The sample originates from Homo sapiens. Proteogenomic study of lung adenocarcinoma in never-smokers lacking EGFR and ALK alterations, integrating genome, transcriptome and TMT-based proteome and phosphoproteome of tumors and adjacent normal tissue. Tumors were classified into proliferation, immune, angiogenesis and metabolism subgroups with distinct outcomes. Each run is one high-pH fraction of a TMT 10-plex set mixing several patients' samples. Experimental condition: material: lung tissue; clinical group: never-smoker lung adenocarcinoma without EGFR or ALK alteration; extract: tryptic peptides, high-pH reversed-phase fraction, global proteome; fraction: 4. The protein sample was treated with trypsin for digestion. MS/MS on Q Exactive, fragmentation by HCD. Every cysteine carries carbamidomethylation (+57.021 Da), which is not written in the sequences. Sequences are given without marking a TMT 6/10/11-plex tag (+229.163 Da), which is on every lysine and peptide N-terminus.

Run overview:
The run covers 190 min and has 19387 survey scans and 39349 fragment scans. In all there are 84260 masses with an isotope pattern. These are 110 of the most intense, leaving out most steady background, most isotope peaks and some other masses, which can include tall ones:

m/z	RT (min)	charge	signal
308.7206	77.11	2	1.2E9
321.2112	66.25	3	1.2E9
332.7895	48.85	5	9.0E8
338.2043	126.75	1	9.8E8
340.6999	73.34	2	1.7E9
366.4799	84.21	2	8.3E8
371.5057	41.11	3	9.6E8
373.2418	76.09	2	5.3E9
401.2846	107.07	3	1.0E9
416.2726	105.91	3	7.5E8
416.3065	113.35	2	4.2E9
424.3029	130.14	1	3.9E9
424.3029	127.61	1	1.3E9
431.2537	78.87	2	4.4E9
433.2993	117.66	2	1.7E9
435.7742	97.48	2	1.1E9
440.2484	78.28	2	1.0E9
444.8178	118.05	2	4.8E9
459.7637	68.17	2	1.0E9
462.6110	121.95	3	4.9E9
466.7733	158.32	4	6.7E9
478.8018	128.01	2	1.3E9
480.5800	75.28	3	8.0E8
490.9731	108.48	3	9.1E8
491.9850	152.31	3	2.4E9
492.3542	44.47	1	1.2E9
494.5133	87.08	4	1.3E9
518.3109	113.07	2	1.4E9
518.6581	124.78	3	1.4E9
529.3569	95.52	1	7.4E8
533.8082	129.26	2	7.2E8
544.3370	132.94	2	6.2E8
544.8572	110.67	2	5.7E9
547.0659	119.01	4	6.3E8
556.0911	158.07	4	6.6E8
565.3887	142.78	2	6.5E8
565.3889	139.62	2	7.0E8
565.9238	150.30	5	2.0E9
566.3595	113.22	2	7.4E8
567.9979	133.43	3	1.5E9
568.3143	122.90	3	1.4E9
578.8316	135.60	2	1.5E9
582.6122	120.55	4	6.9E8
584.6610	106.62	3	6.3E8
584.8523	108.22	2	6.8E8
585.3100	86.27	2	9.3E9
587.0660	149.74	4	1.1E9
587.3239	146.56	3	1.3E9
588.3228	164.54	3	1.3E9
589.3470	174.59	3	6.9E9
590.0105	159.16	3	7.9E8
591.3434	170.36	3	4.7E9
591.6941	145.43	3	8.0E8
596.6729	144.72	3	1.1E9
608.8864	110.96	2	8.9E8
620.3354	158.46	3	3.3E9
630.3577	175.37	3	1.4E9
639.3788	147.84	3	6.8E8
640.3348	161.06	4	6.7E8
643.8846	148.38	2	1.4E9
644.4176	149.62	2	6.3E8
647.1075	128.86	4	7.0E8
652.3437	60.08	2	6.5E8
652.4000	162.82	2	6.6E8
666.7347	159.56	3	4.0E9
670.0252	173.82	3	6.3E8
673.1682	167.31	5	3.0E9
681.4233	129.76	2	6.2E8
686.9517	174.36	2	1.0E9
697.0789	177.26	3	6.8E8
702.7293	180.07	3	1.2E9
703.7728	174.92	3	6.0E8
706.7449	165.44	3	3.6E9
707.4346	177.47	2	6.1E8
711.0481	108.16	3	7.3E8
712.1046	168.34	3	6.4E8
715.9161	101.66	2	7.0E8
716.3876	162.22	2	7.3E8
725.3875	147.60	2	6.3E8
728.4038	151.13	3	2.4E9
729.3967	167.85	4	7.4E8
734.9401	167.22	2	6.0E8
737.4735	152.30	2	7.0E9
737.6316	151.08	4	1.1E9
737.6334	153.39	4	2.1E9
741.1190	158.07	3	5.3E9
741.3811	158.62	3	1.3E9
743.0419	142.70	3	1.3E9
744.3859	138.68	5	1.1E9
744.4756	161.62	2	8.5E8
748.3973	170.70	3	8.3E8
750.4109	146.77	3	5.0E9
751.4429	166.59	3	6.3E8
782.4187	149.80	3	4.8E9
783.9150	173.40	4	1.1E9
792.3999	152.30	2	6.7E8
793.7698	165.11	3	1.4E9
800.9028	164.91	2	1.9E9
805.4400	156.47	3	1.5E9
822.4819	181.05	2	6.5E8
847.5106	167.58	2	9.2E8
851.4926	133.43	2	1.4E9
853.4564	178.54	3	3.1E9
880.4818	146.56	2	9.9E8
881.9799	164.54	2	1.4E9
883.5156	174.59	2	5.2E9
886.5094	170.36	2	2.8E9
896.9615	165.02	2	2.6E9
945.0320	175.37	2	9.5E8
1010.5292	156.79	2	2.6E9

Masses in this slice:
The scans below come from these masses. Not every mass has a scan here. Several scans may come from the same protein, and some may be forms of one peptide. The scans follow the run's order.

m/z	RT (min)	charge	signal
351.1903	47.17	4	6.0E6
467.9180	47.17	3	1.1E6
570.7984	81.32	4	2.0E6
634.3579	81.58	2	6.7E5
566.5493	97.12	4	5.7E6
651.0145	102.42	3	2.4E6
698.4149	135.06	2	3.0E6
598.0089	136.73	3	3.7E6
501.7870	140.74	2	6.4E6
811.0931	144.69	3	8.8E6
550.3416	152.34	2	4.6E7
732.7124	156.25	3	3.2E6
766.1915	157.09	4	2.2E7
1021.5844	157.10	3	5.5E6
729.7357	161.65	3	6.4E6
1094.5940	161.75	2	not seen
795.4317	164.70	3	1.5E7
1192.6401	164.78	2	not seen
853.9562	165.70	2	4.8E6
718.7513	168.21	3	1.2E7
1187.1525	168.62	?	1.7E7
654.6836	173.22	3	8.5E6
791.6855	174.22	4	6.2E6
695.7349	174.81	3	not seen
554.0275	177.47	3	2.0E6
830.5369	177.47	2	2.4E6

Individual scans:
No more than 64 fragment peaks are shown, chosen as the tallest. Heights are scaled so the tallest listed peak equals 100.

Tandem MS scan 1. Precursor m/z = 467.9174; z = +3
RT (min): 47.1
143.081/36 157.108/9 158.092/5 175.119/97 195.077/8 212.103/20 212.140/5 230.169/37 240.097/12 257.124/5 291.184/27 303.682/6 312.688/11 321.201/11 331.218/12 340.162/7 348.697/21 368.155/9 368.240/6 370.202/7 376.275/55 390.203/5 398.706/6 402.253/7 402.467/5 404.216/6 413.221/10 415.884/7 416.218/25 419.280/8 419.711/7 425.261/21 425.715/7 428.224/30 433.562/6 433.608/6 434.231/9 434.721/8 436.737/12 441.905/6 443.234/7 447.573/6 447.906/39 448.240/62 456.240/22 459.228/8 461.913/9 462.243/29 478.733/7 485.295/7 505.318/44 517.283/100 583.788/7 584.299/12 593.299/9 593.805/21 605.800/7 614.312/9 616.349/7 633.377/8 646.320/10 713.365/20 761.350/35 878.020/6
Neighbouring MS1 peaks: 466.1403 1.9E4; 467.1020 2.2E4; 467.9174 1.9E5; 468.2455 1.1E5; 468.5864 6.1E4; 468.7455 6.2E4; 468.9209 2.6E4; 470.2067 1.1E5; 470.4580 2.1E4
Fragment assignments:
175.119 → y1
485.295 → y4
321.201 → y5++
443.234 → y7++
331.218 → b1
402.253 → b2
517.283 → b3
646.320 → b4
761.350 → b5
459.228 → b6++
614.312 → b9++
157.108 → y1-H2O
158.092 → y1-NH3
312.688 → y5-NH3++
370.202 → y6-NH3++
434.231 → y7-H2O++
434.721 → y7-NH3++
478.733 → b7-H2O++
605.800 → b9-NH3++
461.913 → p-H2O+++
462.243 → p-NH3+++
230.169 → cleaved tag
Match: TADEDRGPRR
P(correct): 99%
Source protein: Eukaryotic translation initiation factor 3 subunit A (EIF3A, Q14152)

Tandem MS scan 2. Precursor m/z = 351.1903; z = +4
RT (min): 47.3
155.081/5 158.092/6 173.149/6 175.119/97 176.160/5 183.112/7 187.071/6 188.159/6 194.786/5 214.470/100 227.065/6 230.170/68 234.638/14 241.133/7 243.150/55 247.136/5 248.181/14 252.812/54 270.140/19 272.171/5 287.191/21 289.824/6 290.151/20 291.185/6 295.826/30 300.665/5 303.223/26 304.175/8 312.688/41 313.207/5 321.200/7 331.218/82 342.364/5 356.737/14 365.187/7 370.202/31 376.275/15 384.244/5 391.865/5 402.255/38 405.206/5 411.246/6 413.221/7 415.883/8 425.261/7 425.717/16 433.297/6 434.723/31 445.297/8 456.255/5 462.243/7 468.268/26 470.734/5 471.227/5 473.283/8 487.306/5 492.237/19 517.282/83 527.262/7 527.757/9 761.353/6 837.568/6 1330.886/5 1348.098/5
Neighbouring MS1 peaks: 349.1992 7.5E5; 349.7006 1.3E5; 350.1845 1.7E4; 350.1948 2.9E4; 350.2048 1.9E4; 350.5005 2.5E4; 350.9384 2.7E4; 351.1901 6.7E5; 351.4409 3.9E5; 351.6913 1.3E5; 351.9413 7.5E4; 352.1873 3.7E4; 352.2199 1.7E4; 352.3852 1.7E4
Same neutral mass as scan 1, in a different charge state and at about the same time. Shared peaks include that scan's b1, b2, b3, b5, y1 and y5++.
Fragment assignments:
175.119 → y1
243.150 → y4++
321.200 → y5++
214.470 → y5+++
252.812 → y6+++
295.826 → y7+++
331.218 → b1
402.255 → b2
517.282 → b3
761.353 → b5
158.092 → y1-NH3
313.207 → y2-H2O
411.246 → y3-NH3
468.268 → y4-NH3
234.638 → y4-NH3++
312.688 → y5-NH3++
370.202 → y6-NH3++
434.723 → y7-NH3++
492.237 → y8-NH3++
384.244 → b2-H2O
527.262 → b8-H2O++
527.757 → b8-NH3++
303.223 → a1
155.081 → int GP
187.071 → int AD
230.170 → cleaved tag
Match: TADEDRGPRR
P(correct): 99%
Source protein: Eukaryotic translation initiation factor 3 subunit A (EIF3A, Q14152)

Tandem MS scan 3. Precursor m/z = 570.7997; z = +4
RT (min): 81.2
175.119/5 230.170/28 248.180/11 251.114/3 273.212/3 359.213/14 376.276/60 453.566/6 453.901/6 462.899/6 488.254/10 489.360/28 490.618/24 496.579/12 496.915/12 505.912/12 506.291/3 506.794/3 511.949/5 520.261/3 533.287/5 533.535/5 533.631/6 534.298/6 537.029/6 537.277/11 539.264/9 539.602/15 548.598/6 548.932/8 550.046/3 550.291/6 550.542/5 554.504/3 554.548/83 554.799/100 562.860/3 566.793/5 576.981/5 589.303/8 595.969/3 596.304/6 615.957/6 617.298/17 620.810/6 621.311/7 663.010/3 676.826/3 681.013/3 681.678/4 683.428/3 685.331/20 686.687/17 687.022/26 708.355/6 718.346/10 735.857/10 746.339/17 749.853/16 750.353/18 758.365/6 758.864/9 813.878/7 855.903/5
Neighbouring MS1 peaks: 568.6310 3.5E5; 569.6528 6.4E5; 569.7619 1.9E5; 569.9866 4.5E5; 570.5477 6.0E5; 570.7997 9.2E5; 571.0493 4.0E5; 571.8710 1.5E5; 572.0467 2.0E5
Fragment assignments:
376.276 → y1
489.360 → y2
511.949 → y10+++
359.213 → b1
488.254 → b2
617.298 → b3
746.339 → b4
462.899 → b9+++
758.365 → b10++
505.912 → b10+++
548.598 → b11+++
620.810 → b8-NH3++
685.331 → b9-NH3++
749.853 → b10-NH3++
813.878 → b11-NH3++
589.303 → a3
718.346 → a4
554.548 → p-CH4SO++++
230.170 → cleaved tag
548.932 → b11+++ 13C
554.799 → p-CH4SO++++ 13C
621.311 → b8-NH3++ 13C
750.353 → b10-NH3++ 13C
758.864 → b10++ 13C
Match: EEEEQRRAEEQM[+15.9949]LK via the M+1 peak
P(correct): 99%
Source protein: Eukaryotic translation initiation factor 3 subunit A (EIF3A, Q14152)

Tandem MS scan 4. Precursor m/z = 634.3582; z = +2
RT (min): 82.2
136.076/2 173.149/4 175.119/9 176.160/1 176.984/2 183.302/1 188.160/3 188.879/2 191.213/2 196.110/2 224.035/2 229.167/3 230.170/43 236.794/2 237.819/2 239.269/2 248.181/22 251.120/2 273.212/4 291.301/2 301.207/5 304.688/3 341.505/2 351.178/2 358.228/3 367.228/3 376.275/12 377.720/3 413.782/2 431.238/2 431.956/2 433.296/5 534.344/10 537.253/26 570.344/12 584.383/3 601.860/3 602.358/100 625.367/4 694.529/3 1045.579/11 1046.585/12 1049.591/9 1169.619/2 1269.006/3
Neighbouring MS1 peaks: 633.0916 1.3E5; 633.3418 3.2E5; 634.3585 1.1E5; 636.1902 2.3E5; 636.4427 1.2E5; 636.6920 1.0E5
Fragment assignments: no ion series assigned
Match: no reliable match

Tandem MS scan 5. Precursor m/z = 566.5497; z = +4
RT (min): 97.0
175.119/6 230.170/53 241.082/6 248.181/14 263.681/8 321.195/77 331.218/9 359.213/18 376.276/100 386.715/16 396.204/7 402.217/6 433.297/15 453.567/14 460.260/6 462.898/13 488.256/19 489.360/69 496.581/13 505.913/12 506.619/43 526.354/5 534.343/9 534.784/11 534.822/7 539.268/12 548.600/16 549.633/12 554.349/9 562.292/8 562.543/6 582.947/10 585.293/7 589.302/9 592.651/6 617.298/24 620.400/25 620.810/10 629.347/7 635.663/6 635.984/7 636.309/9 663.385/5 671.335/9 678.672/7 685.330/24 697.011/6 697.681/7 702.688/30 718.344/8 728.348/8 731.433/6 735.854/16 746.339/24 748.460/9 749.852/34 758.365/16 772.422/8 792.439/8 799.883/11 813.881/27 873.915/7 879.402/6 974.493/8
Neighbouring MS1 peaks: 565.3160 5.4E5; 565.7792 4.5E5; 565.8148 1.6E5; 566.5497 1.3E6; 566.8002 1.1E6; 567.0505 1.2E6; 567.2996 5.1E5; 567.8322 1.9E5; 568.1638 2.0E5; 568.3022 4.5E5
Fragment assignments:
376.276 → y1
489.360 → y2
620.400 → y3
748.460 → y4
506.619 → y10+++
549.633 → y11+++
592.651 → y12+++
635.663 → y13+++
359.213 → b1
488.256 → b2
617.298 → b3
746.339 → b4
396.204 → b7+++
462.898 → b9+++
758.365 → b10++
505.913 → b10+++
548.600 → b11+++
731.433 → y4-NH3
585.293 → b7-NH3++
620.810 → b8-NH3++
685.330 → b9-NH3++
749.852 → b10-NH3++
813.881 → b11-NH3++
879.402 → b12-NH3++
331.218 → a1
460.260 → a2
589.302 → a3
718.344 → a4
562.292 → p-NH3++++
230.170 → cleaved tag
562.543 → p-NH3++++ 13C
Match: EEEEQRRAEEQMLK
P(correct): 99%
Source protein: Eukaryotic translation initiation factor 3 subunit A (EIF3A, Q14152)

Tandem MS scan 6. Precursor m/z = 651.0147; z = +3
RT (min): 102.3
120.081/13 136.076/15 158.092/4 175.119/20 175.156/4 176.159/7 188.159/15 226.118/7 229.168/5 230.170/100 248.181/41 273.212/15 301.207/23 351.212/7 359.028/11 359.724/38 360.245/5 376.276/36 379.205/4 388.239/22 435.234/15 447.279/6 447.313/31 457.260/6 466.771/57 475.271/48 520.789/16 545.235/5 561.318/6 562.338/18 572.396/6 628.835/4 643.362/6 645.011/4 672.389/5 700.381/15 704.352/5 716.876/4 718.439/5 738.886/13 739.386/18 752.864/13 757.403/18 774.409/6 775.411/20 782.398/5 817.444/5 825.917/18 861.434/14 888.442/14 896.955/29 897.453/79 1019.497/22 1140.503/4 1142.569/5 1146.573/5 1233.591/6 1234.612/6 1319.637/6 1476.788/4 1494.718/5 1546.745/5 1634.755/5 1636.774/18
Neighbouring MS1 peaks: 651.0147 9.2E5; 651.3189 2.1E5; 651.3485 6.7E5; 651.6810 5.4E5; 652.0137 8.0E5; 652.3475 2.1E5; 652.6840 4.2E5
Fragment assignments:
376.276 → y1
447.313 → y2
562.338 → y3
718.439 → y4
359.724 → y4++
466.771 → y6++
738.886 → y11++
782.398 → y12++
825.917 → y13++
301.207 → b1
388.239 → b2
475.271 → b3
700.381 → b5
757.403 → b6
1019.497 → b8
1233.591 → b10
752.864 → b12++
351.212 → y4-NH3++
457.260 → b3-H2O
739.386 → b6-H2O
273.212 → a1
360.245 → a2
447.279 → a3
672.389 → a5
645.011 → p-H2O+++
226.118 → int PQ
545.235 → int PQGFD
120.081 → Imm-F
230.170 → cleaved tag
Match: ASSPQGFDVDRDAK
P(correct): 99%
Source protein: Annexin A13 (ANXA13, P27216)

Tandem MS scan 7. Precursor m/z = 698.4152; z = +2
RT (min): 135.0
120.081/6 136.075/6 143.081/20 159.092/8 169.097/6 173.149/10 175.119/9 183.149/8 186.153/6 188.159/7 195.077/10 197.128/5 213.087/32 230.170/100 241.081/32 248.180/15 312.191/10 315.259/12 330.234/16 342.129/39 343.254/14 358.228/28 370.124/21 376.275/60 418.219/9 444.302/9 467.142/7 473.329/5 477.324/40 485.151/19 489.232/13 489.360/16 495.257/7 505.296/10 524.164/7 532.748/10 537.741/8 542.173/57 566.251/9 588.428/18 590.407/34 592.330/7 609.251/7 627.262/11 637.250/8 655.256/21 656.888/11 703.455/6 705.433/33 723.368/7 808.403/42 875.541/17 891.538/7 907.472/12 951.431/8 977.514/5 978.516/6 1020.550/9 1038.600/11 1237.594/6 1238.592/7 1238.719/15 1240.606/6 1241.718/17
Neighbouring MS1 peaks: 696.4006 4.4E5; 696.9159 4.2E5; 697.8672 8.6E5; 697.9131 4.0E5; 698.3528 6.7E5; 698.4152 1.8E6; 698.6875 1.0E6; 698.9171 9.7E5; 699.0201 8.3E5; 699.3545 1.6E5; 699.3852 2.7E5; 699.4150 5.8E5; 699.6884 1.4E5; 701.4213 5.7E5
Fragment assignments:
376.275 → y1
489.360 → y2
588.428 → y3
703.455 → y4
891.538 → y6
1038.600 → y7
358.228 → b1
505.296 → b2
592.330 → b3
808.403 → b5
907.472 → b6
1020.550 → b7
330.234 → a1
120.081 → Imm-F
230.170 → cleaved tag
Match: QFSTDVLK
P(correct): 99%
Source protein: Interferon-induced protein with tetratricopeptide repeats 3 (IFIT3, O14879)

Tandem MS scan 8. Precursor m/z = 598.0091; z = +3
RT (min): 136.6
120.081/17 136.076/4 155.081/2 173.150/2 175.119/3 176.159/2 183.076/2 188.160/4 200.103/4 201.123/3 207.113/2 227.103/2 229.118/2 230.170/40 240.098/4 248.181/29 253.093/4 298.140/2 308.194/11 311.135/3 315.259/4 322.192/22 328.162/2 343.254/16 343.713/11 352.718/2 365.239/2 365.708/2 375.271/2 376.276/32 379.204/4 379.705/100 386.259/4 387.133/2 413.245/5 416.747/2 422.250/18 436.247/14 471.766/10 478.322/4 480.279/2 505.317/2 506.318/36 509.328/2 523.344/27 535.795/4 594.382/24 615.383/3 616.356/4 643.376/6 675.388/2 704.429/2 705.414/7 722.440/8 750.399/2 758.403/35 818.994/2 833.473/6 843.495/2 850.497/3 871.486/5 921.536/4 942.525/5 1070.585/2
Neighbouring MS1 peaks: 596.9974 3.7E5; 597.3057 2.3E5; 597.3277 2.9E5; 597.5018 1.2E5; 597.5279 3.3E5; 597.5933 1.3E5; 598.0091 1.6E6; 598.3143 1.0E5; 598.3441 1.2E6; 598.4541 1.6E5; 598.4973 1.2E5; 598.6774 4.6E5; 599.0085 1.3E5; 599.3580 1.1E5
Fragment assignments:
376.276 → y1
523.344 → y2
594.382 → y3
722.440 → y4
850.497 → y5
921.536 → y6
343.254 → b1
506.318 → b2
643.376 → b3
322.192 → b3++
758.403 → b4
379.705 → b4++
871.486 → b5
436.247 → b5++
942.525 → b6
471.766 → b6++
1070.585 → b7
535.795 → b7++
704.429 → y4-H2O
705.414 → y4-NH3
833.473 → y5-NH3
315.259 → a1
478.322 → a2
615.383 → a3
843.495 → a5
200.103 → int AQ
201.123 → int DI-CO
229.118 → int DI
253.093 → int HD
328.162 → int AQQ
120.081 → Imm-F
136.076 → Imm-Y
230.170 → cleaved tag
Match: LYHDIAQQAFK
P(correct): 99%
Source protein: Eukaryotic translation initiation factor 3 subunit A (EIF3A, Q14152)

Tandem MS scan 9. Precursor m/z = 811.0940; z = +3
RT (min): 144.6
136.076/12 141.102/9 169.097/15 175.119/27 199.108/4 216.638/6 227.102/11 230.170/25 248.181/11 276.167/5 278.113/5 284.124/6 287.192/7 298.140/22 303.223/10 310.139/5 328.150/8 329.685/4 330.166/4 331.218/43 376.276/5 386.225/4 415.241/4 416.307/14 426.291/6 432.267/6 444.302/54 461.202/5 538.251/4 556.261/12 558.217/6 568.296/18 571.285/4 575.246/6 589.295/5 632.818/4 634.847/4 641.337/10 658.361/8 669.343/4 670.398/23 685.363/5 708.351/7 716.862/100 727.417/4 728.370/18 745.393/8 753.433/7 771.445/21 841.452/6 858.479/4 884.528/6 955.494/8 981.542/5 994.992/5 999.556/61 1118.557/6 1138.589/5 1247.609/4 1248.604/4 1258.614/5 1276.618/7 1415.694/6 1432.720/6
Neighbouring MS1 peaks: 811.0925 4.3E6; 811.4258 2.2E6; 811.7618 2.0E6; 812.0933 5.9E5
Fragment assignments:
175.119 → y1
432.267 → y3
216.638 → y3++
658.361 → y5
329.685 → y5++
745.393 → y6
858.479 → y7
568.296 → y9++
632.818 → y10++
1432.720 → y12
716.862 → y12++
331.218 → b1
444.302 → b2
670.398 → b4
771.445 → b5
884.528 → b6
999.556 → b7
415.241 → y3-NH3
641.337 → y5-NH3
728.370 → y6-NH3
841.452 → y7-NH3
955.494 → y8-NH3
1118.557 → y9-NH3
1247.609 → y10-NH3
1415.694 → y12-NH3
708.351 → y12-NH3++
426.291 → b2-H2O
753.433 → b5-H2O
981.542 → b7-H2O
303.223 → a1
416.307 → a2
141.102 → int PA-CO
169.097 → int PA
199.108 → int PE-CO
227.102 → int PE
278.113 → int YN
284.124 → int DPA
298.140 → int PAE
310.139 → int PET-H2O
328.150 → int PET
330.166 → int TLD
461.202 → int PAEY
556.261 → int PETLD
575.246 → int PAEYN
136.076 → Imm-Y
230.170 → cleaved tag
1248.604 → y10-NH3 13C
Match: TLPETLDPAEYNISPETRR
P(correct): 98%
Source protein: NADH dehydrogenase [ubiquinone] 1 beta subcomplex subunit 4 (NDUFB4, O95168)

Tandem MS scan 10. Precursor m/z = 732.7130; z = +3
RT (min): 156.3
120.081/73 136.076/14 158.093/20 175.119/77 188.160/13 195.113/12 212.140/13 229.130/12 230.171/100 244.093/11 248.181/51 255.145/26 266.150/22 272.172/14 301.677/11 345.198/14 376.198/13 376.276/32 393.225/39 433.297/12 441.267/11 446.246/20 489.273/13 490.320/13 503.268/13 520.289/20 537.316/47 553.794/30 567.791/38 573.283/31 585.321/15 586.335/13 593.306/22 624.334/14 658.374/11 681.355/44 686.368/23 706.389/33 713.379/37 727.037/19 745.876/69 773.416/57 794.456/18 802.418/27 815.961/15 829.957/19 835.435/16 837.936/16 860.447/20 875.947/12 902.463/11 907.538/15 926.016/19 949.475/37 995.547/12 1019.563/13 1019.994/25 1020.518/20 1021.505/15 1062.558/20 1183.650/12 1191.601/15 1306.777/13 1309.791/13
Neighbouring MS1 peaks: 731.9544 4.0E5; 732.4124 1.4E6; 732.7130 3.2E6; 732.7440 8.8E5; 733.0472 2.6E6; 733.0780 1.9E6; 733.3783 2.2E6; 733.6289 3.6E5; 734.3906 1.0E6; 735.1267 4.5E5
Fragment assignments:
175.119 → y1
393.225 → y3
593.306 → y5
706.389 → y6
835.435 → y7
949.475 → y8
1062.558 → y9
1191.601 → y10
875.947 → y14++
446.246 → b2
301.677 → b3++
503.268 → b6++
567.791 → b7++
624.334 → b8++
681.355 → b9++
745.876 → b10++
802.418 → b11++
837.936 → b12++
902.463 → b13++
158.093 → y1-NH3
229.130 → y2-NH3
376.198 → y3-NH3
585.321 → b3-NH3
713.379 → b4-NH3
860.447 → b5-NH3
727.037 → p-NH3+++
244.093 → int NE
120.081 → Imm-F
230.171 → cleaved tag
Match: TDRQFQELNELAEFAR
P(correct): 99%
Source protein: Calcium release-activated calcium channel protein 1 (ORAI1, Q96D31)

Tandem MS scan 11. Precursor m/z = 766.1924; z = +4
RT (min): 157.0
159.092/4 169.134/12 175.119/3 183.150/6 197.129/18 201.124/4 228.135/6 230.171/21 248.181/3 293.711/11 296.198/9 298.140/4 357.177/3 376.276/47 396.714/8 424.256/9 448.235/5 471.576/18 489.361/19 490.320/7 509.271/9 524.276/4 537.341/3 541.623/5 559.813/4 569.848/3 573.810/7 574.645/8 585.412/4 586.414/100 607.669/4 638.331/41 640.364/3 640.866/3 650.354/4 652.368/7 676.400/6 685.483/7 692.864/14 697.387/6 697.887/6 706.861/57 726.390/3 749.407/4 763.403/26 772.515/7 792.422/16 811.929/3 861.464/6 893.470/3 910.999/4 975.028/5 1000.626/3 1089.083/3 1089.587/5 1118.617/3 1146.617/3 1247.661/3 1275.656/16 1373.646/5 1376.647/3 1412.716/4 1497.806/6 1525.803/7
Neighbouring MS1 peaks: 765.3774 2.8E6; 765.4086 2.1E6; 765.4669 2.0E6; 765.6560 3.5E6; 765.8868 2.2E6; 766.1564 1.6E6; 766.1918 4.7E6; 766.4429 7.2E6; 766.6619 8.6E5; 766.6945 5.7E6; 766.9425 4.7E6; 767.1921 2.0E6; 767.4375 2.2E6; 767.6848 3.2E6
Fragment assignments:
376.276 → y1
489.361 → y2
586.414 → y3
293.711 → y3++
685.483 → y4
772.515 → y5
1000.626 → y7
792.422 → b4
396.714 → b4++
893.470 → b5
524.276 → b7++
1146.617 → b8
573.810 → b8++
1275.656 → b9
638.331 → b9++
1412.716 → b10
706.861 → b10++
471.576 → b10+++
1525.803 → b11
763.403 → b11++
509.271 → b11+++
811.929 → b12++
541.623 → b12+++
861.464 → b13++
574.645 → b13+++
910.999 → b14++
607.669 → b14+++
975.028 → b15++
650.354 → b15+++
1089.083 → b17++
726.390 → b17+++
1118.617 → a8
1247.661 → a9
1497.806 → a11
169.134 → int PV-CO
197.129 → int PV
201.124 → int LS
228.135 → int VQ
296.198 → int PVV
357.177 → int QID
424.256 → int PVVQ
537.341 → int PVVQI
652.368 → int PVVQID
230.171 → cleaved tag
1089.587 → b17++ 13C
Match: RYQDTPGVEHIPVVQIDLSVPLK
P(correct): 99%
Source protein: AP-3 complex subunit delta-1 (AP3D1, O14617)

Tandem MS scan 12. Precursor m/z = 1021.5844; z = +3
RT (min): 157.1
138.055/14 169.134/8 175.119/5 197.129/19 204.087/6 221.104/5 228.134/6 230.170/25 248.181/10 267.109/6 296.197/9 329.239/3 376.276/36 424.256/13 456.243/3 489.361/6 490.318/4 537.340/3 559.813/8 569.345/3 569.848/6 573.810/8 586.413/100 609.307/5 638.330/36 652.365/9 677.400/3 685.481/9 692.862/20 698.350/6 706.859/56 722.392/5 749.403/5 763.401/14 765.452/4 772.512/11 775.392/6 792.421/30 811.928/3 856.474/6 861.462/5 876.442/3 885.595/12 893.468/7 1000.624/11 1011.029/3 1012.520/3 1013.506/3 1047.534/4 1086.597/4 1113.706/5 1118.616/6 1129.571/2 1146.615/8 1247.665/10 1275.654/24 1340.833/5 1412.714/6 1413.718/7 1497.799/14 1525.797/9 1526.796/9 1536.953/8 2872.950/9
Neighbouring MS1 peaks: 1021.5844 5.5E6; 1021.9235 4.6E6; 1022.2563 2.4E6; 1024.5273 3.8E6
Fragment assignments:
376.276 → y1
489.361 → y2
586.413 → y3
685.481 → y4
772.512 → y5
885.595 → y6
1000.624 → y7
1113.706 → y8
1340.833 → y10
1536.953 → y12
677.400 → b3
792.421 → b4
893.468 → b5
1047.534 → b7
1146.615 → b8
573.810 → b8++
1275.654 → b9
638.330 → b9++
1412.714 → b10
706.859 → b10++
1525.797 → b11
763.401 → b11++
811.928 → b12++
861.462 → b13++
775.392 → b4-NH3
876.442 → b5-NH3
698.350 → b10-NH3++
1118.616 → a8
1247.665 → a9
1497.799 → a11
169.134 → int PV-CO
197.129 → int PV
228.134 → int VQ
267.109 → int EH
296.197 → int PVV
424.256 → int PVVQ
456.243 → int VQID
537.340 → int PVVQI
652.365 → int PVVQID
230.170 → cleaved tag
1413.718 → b10 13C
1526.796 → b11 13C
Match: RYQDTPGVEHIPVVQIDLSVPLK via the M+1 peak
P(correct): 99%
Source protein: AP-3 complex subunit delta-1 (AP3D1, O14617)

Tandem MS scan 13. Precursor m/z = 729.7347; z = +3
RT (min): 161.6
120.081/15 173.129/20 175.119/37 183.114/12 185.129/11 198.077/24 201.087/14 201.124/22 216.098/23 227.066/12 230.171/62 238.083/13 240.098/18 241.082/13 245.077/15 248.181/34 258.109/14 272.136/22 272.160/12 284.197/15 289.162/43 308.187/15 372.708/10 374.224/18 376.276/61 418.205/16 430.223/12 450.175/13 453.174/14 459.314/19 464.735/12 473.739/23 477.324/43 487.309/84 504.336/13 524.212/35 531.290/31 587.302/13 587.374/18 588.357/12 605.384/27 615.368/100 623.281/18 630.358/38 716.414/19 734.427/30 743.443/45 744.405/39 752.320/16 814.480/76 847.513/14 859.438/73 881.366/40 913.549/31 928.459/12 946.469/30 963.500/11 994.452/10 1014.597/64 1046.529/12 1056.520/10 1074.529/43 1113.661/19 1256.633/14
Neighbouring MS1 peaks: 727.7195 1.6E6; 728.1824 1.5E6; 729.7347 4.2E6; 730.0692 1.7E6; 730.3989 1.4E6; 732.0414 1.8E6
Fragment assignments:
175.119 → y1
289.162 → y2
418.205 → y3
531.290 → y4
630.358 → y5
743.443 → y6
814.480 → y7
913.549 → y8
1014.597 → y9
1113.661 → y10
374.224 → b2
487.309 → b3
615.368 → b4
744.405 → b5
859.438 → b6
946.469 → b7
1074.529 → b8
272.136 → y2-NH3
928.459 → b7-H2O
1056.520 → b8-H2O
1256.633 → b10-H2O
459.314 → a3
587.374 → a4
716.414 → a5
1046.529 → a8
173.129 → int SL-CO
183.114 → int SL-H2O
185.129 → int AI
201.124 → int SL
216.098 → int SQ
227.066 → int ED-H2O
240.098 → int QE-H2O
245.077 → int ED
258.109 → int QE
272.160 → int TVA
284.197 → int VAI
230.171 → cleaved tag
Match: GSLQEDSQVTVAIVLENR
P(correct): 99%
Source protein: AP-3 complex subunit delta-1 (AP3D1, O14617)

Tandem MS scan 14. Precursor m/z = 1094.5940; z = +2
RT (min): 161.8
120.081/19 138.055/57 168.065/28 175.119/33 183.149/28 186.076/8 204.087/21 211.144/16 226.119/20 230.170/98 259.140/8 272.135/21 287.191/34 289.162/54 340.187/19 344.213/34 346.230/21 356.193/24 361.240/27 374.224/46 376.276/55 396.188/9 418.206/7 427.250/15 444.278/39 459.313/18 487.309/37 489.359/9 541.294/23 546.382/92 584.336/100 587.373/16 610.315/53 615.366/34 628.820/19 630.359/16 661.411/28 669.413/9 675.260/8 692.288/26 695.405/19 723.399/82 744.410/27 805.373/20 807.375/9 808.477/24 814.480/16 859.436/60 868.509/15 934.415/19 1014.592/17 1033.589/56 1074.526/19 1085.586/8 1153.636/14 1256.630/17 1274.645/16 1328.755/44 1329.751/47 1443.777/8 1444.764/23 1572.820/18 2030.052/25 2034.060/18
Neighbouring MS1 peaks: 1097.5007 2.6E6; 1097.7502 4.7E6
Fragment assignments:
175.119 → y1
289.162 → y2
418.206 → y3
630.359 → y5
814.480 → y7
1014.592 → y9
1328.755 → y12
1443.777 → y13
1572.820 → y14
287.191 → b1
374.224 → b2
487.309 → b3
615.366 → b4
744.410 → b5
859.436 → b6
1074.526 → b8
1274.645 → b10
272.135 → y2-NH3
1256.630 → b10-H2O
346.230 → a2
459.313 → a3
587.373 → a4
1085.586 → p-NH3++
230.170 → cleaved tag
1329.751 → y12 13C
Match: GSLQEDSQVTVAIVLENR via the M+1 peak
P(correct): 99%
Source protein: AP-3 complex subunit delta-1 (AP3D1, O14617)

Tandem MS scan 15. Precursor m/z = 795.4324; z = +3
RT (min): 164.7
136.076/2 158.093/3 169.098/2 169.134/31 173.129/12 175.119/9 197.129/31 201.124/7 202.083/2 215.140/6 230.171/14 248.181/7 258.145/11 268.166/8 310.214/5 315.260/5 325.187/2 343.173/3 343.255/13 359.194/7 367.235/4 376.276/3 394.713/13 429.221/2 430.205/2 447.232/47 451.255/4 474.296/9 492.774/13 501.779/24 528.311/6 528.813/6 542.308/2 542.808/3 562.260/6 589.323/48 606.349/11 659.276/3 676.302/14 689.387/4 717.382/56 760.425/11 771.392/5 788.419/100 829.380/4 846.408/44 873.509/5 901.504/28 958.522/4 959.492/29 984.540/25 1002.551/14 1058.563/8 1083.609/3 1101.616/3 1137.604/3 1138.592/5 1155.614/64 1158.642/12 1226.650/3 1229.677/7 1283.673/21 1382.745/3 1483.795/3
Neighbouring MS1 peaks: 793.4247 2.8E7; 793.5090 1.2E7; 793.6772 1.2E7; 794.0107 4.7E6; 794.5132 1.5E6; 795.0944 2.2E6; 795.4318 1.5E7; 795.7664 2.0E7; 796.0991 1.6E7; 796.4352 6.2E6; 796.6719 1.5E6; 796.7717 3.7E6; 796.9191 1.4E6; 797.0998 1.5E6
Fragment assignments:
175.119 → y1
447.232 → y5
562.260 → y6
676.302 → y7
846.408 → y9
959.492 → y10
1058.563 → y11
1155.614 → y12
1226.650 → y13
1283.673 → y14
1382.745 → y15
1483.795 → y16
343.255 → b1
474.296 → b2
589.323 → b3
717.382 → b4
788.419 → b5
901.504 → b6
1002.551 → b7
1101.616 → b8
1158.642 → b9
1229.677 → b10
158.093 → y1-NH3
343.173 → y4-NH3
429.221 → y5-H2O
430.205 → y5-NH3
659.276 → y7-NH3
829.380 → y9-NH3
1137.604 → y12-H2O
1138.592 → y12-NH3
771.392 → b5-NH3
984.540 → b7-H2O
1083.609 → b8-H2O
315.260 → a1
689.387 → a4
760.425 → a5
873.509 → a6
169.098 → int AP
169.134 → int PV-CO
173.129 → int TV-CO
197.129 → int PV
201.124 → int TV
202.083 → int SGG
215.140 → int IT
258.145 → int TVG
268.166 → int APV
310.214 → int PVI
325.187 → int VGAP
367.235 → int PVIG
230.171 → cleaved tag
Match: IMDQAITVGAPVIGLNDSGGAR
P(correct): 99%
Source protein: Propionyl-CoA carboxylase beta chain, mitochondrial (PCCB, P05166)

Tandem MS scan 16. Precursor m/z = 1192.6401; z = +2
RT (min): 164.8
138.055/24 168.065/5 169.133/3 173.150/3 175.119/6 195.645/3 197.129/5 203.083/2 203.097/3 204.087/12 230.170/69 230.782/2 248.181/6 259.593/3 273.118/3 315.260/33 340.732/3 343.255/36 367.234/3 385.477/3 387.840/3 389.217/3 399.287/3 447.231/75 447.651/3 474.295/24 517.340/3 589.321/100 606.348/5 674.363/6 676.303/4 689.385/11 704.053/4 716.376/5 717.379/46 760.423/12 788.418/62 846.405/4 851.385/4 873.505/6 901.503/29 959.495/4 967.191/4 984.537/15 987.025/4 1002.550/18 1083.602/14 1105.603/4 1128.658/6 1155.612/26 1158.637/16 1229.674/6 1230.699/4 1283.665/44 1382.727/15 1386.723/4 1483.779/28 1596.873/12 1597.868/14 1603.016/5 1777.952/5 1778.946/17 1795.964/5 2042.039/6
The same neutral mass as scan 15, at another charge and at about the same time. Recurring here: that scan's y5, y7, y9, y10, y12, y14, y15 and y16.
Fragment assignments:
175.119 → y1
447.231 → y5
676.303 → y7
846.405 → y9
959.495 → y10
1155.612 → y12
1283.665 → y14
1382.727 → y15
1483.779 → y16
1596.873 → y17
1795.964 → y19
2042.039 → y21
343.255 → b1
474.295 → b2
589.321 → b3
717.379 → b4
788.418 → b5
901.503 → b6
1002.550 → b7
1158.637 → b9
1229.674 → b10
1777.952 → y19-H2O
1778.946 → y19-NH3
984.537 → b7-H2O
1083.602 → b8-H2O
315.260 → a1
689.385 → a4
760.423 → a5
873.505 → a6
169.133 → int PV-CO
197.129 → int PV
273.118 → int SGGA
367.234 → int PVIG
230.170 → cleaved tag
1597.868 → y17 13C
Match: IMDQAITVGAPVIGLNDSGGAR
P(correct): 99%
Source protein: Propionyl-CoA carboxylase beta chain, mitochondrial (PCCB, P05166)

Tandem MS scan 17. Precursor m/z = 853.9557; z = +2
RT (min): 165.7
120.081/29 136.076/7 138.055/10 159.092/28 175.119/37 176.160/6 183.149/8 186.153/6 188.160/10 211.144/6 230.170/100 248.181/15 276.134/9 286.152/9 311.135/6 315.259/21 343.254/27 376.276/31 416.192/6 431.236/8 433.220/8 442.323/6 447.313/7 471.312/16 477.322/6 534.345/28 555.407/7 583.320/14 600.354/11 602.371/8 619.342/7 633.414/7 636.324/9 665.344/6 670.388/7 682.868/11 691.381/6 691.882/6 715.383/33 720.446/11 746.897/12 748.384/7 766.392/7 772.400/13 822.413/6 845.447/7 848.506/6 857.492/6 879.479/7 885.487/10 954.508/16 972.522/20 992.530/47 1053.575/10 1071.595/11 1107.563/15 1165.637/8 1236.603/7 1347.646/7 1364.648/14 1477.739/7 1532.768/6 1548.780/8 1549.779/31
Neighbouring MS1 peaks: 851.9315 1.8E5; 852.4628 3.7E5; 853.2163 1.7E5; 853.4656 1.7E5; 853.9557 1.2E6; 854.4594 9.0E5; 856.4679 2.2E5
Fragment assignments:
175.119 → y1
636.324 → y4
822.413 → y6
992.530 → y8
1107.563 → y9
1236.603 → y10
1364.648 → y11
343.254 → b1
471.312 → b2
600.354 → b3
715.383 → b4
772.400 → b5
885.487 → b6
972.522 → b7
1071.595 → b8
286.152 → y2-NH3
433.220 → y3-NH3
1347.646 → y11-NH3
583.320 → b3-NH3
954.508 → b7-H2O
1053.575 → b8-H2O
315.259 → a1
857.492 → a6
845.447 → p-NH3++
276.134 → int FQ
120.081 → Imm-F
159.092 → Imm-W
230.170 → cleaved tag
Match: LQEDGLSVWFQR
P(correct): 99%
Source protein: 1-phosphatidylinositol 4,5-bisphosphate phosphodiesterase delta-3 (PLCD3, Q8N3E9)
Apparently also in the isolation window: RWFGFLEAQQAFQSVGTK, 3+, precursor 853.47. Ions: y1 376.276, y2 477.322, y3 534.345, y4 633.414, y5 720.446, y6 848.506, b7 1165.637

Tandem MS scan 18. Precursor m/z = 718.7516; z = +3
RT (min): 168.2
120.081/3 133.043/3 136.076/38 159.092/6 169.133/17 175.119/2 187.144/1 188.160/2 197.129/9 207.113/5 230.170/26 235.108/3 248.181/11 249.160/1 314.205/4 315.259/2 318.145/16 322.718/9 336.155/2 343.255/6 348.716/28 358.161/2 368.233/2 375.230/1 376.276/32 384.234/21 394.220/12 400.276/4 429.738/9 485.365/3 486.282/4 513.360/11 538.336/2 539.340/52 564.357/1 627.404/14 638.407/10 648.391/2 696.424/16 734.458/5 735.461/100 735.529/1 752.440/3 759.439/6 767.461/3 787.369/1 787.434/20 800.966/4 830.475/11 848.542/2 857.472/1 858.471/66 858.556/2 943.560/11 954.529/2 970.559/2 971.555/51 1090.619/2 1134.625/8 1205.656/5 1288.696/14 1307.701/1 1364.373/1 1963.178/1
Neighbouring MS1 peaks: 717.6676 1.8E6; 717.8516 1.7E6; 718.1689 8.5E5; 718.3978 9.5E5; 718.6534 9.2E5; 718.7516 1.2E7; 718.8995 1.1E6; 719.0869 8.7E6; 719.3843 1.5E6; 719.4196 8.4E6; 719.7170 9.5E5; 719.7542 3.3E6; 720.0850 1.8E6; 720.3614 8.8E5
Fragment assignments:
376.276 → y1
539.340 → y2
638.407 → y3
735.461 → y4
368.233 → y4++
848.542 → y5
343.255 → b1
400.276 → b2
513.360 → b3
627.404 → b4
787.434 → b5
858.471 → b6
971.555 → b7
1134.625 → b8
1205.656 → b9
954.529 → b7-NH3
1288.696 → b10-H2O
315.259 → a1
485.365 → a3
759.439 → a5
830.475 → a6
943.560 → a7
169.133 → int PV-CO
197.129 → int PV
207.113 → int YA-CO
235.108 → int YA
318.145 → int YAT-H2O
336.155 → int YAT
133.043 → Imm-C(cam)
136.076 → Imm-Y
230.170 → cleaved tag
Match: LGLNCAIYATIPVYK
P(correct): 99%
Source protein: Cleavage and polyadenylation specificity factor subunit 2 (CPSF2, Q9P2I0)

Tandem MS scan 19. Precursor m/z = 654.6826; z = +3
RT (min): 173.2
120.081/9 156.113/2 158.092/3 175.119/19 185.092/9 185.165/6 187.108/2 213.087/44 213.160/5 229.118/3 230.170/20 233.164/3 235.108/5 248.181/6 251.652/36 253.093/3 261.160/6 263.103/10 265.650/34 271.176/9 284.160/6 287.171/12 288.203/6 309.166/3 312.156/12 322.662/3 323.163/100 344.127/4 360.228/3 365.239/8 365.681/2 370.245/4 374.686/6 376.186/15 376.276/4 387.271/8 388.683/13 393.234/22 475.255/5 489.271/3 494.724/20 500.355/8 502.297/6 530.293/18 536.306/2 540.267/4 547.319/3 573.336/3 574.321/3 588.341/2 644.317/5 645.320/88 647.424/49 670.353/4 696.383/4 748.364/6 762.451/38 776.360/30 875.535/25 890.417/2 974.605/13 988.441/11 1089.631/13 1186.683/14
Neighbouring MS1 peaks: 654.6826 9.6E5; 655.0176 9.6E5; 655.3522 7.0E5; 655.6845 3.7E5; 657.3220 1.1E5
Fragment assignments:
175.119 → y1
288.203 → y2
387.271 → y3
500.355 → y4
647.424 → y5
762.451 → y6
875.535 → y7
974.605 → y8
1089.631 → y9
1186.683 → y10
393.234 → b1
530.293 → b2
265.650 → b2++
645.320 → b3
323.163 → b3++
776.360 → b4
388.683 → b4++
988.441 → b6
494.724 → b6++
158.092 → y1-NH3
271.176 → y2-NH3
370.245 → y3-NH3
365.239 → a1
502.297 → a2
748.364 → a4
185.092 → int PD-CO
185.165 → int VI-CO
213.087 → int PD
213.160 → int VI
229.118 → int ID
233.164 → int FL-CO
235.108 → int DF-CO
253.093 → int HD
261.160 → int FL
263.103 → int DF
312.156 → int PDV
344.127 → int DMP
360.228 → int FLV
376.186 → int IDF
475.255 → int VIDF
489.271 → int IDFL
540.267 → int PDVID
120.081 → Imm-F
230.170 → cleaved tag
Match: YHDMPDVIDFLVLR
P(correct): 99%
Source protein: PH-interacting protein (PHIP, Q8WWQ0) (or a close relative)

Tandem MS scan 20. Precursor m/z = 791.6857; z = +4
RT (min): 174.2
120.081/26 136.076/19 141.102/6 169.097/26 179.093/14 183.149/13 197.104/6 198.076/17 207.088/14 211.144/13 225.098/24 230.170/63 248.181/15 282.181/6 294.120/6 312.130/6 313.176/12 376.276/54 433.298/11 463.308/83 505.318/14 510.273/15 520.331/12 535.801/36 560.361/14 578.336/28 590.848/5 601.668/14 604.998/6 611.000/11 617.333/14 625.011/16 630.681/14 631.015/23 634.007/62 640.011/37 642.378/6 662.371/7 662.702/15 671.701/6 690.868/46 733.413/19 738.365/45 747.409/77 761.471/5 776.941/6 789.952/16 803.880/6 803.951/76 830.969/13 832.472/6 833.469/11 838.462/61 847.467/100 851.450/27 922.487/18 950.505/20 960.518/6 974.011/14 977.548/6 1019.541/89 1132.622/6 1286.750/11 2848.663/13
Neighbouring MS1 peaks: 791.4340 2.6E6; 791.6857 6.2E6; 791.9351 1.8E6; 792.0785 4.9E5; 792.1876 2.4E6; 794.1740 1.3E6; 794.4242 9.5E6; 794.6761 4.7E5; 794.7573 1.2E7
Fragment assignments:
376.276 → y1
463.308 → y2
578.336 → y3
738.365 → y4
851.450 → y5
922.487 → y6
1019.541 → y7
510.273 → y7++
1132.622 → y8
535.801 → b7++
617.333 → b8++
690.868 → b9++
747.409 → b10++
803.951 → b11++
847.467 → b12++
611.000 → b13+++
640.011 → b14+++
838.462 → b12-H2O++
950.505 → b14-H2O++
141.102 → int PA-CO
169.097 → int PA
183.149 → int LP-CO
197.104 → int SH-CO
207.088 → int SH-H2O
211.144 → int LP
225.098 → int SH
282.181 → int LPA
294.120 → int SHS-H2O
312.130 → int SHS
120.081 → Imm-F
136.076 → Imm-Y
230.170 → cleaved tag
Match: NVGWRLDYFLLSHSLLPALCDSK via the M+1 peak
P(correct): 99%
Source protein: DNA repair nuclease/redox regulator APEX1 (APEX1, P27695)

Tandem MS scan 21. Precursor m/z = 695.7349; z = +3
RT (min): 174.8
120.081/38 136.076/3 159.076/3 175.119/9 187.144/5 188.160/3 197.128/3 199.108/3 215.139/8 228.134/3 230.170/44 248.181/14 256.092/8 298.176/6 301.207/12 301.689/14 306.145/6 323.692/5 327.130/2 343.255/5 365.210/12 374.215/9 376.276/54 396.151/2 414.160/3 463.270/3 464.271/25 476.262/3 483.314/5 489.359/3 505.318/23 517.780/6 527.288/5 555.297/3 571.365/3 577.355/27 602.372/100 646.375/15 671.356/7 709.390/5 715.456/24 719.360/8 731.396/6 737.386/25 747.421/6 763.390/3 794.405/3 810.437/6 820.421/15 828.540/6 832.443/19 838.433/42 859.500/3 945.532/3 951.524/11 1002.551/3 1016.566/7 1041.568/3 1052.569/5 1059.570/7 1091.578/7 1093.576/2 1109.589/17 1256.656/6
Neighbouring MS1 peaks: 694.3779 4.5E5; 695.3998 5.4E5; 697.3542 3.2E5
Fragment assignments:
376.276 → y1
505.318 → y2
602.372 → y3
301.689 → y3++
715.456 → y4
828.540 → y5
301.207 → b1
464.271 → b2
577.355 → b3
737.386 → b4
838.433 → b5
951.524 → b6
1052.569 → b7
1109.589 → b8
1256.656 → b9
820.421 → b5-H2O
1091.578 → b8-H2O
709.390 → a4
810.437 → a5
159.076 → int TG
187.144 → int TI-CO
197.128 → int TI-H2O
215.139 → int TI
306.145 → int TGF
120.081 → Imm-F
136.076 → Imm-Y
230.170 → cleaved tag
Match: AYLCTITGFILPEK via the M+1 peak
P(correct): 99%
Source protein: Ribonuclease P protein subunit p40 (RPP40, O75818)

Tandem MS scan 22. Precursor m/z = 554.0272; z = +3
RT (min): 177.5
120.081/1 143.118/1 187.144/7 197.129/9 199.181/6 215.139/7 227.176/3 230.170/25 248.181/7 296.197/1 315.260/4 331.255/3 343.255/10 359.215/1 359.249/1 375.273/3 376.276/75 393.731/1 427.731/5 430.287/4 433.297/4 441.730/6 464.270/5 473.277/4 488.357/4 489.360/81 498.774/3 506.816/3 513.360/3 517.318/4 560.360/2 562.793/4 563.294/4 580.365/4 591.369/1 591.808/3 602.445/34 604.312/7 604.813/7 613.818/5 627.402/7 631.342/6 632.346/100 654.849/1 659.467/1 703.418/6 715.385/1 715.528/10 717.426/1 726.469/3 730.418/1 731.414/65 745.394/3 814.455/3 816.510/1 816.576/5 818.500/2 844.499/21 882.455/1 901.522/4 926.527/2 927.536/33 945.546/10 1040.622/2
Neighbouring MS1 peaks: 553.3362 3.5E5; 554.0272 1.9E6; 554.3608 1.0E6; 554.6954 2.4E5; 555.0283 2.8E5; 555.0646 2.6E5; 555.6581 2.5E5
Fragment assignments:
376.276 → y1
489.360 → y2
602.445 → y3
715.528 → y4
816.576 → y5
343.255 → b1
430.287 → b2
517.318 → b3
632.346 → b4
731.414 → b5
844.499 → b6
945.546 → b7
359.249 → y1-NH3
927.536 → b7-H2O
1040.622 → b8-H2O
315.260 → a1
703.418 → a5
187.144 → int LT-CO
197.129 → int LT-H2O
199.181 → int LL-CO
215.139 → int LT
227.176 → int LL
230.170 → cleaved tag
Match: LSSDVLTLLIK
P(correct): 99%
Source protein: Lon protease homolog, mitochondrial (LONP1, P36776)

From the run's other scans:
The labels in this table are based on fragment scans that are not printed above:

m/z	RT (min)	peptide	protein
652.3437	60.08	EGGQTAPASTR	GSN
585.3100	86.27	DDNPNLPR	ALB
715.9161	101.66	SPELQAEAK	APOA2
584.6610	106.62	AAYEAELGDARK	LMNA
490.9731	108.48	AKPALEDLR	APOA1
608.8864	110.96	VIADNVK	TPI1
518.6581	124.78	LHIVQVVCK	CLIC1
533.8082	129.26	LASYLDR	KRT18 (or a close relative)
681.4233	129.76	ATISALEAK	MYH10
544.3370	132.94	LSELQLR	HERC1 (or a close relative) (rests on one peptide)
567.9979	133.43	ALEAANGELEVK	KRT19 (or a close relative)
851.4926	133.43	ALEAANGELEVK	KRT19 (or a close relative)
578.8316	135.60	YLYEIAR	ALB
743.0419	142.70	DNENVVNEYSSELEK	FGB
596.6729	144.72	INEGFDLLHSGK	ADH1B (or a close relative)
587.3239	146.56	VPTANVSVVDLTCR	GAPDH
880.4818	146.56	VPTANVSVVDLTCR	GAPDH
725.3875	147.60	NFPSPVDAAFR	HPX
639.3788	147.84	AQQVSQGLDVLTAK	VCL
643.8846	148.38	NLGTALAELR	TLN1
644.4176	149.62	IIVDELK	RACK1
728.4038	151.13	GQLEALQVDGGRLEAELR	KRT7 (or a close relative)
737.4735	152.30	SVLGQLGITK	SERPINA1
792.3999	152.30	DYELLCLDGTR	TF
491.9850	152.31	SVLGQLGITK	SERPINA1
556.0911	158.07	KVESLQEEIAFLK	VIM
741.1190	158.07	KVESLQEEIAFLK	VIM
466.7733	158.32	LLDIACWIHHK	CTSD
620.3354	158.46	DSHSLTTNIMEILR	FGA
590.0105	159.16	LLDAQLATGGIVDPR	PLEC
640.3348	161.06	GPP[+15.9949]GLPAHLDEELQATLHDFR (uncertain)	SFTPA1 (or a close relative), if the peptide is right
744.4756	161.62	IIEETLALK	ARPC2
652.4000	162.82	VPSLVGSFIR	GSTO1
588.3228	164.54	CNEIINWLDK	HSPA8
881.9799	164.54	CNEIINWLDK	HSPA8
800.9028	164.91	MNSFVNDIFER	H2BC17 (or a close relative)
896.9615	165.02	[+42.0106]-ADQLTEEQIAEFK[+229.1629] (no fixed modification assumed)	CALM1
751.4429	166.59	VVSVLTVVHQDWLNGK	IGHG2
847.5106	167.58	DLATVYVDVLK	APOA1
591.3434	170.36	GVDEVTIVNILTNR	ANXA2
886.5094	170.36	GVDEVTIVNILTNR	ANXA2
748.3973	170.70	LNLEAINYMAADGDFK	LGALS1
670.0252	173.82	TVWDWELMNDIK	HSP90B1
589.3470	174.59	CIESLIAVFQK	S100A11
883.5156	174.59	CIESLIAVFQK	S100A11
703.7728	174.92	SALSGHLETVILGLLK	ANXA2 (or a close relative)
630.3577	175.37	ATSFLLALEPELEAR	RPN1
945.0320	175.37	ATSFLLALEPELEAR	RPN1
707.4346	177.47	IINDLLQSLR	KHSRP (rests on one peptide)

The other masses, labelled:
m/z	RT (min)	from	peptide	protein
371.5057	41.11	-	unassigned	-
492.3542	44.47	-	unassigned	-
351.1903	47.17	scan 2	TADEDRGPRR	EIF3A
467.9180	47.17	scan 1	TADEDRGPRR	EIF3A
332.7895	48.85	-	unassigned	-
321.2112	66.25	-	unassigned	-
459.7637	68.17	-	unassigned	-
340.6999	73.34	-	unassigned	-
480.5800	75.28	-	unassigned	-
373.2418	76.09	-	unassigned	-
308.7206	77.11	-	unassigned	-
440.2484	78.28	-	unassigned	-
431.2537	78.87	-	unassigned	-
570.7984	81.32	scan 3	EEEEQRRAEEQM[+15.9949]LK via the M+1 peak	EIF3A
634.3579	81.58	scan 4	unassigned	-
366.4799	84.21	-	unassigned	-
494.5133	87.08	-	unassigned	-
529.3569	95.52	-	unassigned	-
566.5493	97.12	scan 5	EEEEQRRAEEQMLK	EIF3A
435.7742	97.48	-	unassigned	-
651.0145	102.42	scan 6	ASSPQGFDVDRDAK	ANXA13
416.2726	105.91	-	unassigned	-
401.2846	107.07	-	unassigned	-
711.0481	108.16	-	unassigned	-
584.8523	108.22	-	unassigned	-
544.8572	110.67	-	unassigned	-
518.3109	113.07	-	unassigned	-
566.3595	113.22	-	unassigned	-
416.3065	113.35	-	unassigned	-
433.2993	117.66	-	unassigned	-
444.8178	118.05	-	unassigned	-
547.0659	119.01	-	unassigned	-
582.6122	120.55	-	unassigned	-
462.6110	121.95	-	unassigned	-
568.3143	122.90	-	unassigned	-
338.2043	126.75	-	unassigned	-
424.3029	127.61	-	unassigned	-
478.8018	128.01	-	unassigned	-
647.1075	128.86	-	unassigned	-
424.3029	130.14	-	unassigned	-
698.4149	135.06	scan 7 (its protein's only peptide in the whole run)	QFSTDVLK	IFIT3 (rests on one peptide)
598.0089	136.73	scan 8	LYHDIAQQAFK	EIF3A
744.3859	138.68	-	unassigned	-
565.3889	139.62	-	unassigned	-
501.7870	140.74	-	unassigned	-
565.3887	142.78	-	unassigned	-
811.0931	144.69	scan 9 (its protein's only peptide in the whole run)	TLPETLDPAEYNISPETRR	NDUFB4 (rests on one peptide)
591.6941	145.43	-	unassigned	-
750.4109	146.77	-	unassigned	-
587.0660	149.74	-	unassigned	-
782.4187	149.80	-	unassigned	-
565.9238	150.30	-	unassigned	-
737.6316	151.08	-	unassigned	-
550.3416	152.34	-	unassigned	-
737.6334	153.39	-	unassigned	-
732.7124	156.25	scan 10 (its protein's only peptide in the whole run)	TDRQFQELNELAEFAR	ORAI1 (rests on one peptide)
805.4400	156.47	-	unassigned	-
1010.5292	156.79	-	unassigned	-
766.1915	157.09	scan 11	RYQDTPGVEHIPVVQIDLSVPLK	AP3D1
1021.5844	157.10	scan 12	RYQDTPGVEHIPVVQIDLSVPLK via the M+1 peak	AP3D1
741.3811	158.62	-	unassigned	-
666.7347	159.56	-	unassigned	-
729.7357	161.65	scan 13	GSLQEDSQVTVAIVLENR	AP3D1
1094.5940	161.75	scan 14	GSLQEDSQVTVAIVLENR via the M+1 peak	AP3D1
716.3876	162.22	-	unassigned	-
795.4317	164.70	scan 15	IMDQAITVGAPVIGLNDSGGAR	PCCB
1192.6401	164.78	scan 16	IMDQAITVGAPVIGLNDSGGAR	PCCB
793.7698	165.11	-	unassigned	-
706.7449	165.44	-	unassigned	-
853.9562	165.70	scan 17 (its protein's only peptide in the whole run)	LQEDGLSVWFQR	PLCD3 (rests on one peptide)
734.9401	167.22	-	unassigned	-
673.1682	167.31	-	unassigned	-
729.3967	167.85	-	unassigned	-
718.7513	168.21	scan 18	LGLNCAIYATIPVYK	CPSF2
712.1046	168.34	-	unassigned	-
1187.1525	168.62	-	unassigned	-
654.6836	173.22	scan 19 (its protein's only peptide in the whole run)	YHDMPDVIDFLVLR	PHIP (or a close relative) (rests on one peptide)
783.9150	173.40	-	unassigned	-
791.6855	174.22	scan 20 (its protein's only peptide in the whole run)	NVGWRLDYFLLSHSLLPALCDSK via the M+1 peak	APEX1 (rests on one peptide)
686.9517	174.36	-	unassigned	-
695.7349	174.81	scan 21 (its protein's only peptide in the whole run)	AYLCTITGFILPEK via the M+1 peak	RPP40 (rests on one peptide)
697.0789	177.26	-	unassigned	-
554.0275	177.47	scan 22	LSSDVLTLLIK	LONP1
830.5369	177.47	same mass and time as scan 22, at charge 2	LSSDVLTLLIK	LONP1
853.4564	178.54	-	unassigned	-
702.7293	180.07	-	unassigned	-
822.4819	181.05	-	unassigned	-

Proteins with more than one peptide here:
- Scans 1, 2, 3, 5 and 8: 3 peptides of Eukaryotic translation initiation factor 3 subunit A (EIF3A, Q14152). These scans cover residues 173-183, 811-824 and 1031-1040 of its 1382 residues.
- Scans 11, 12, 13 and 14: 2 peptides of AP-3 complex subunit delta-1 (AP3D1, O14617). These scans cover residues 692-714 and 939-956 of its 1153 residues.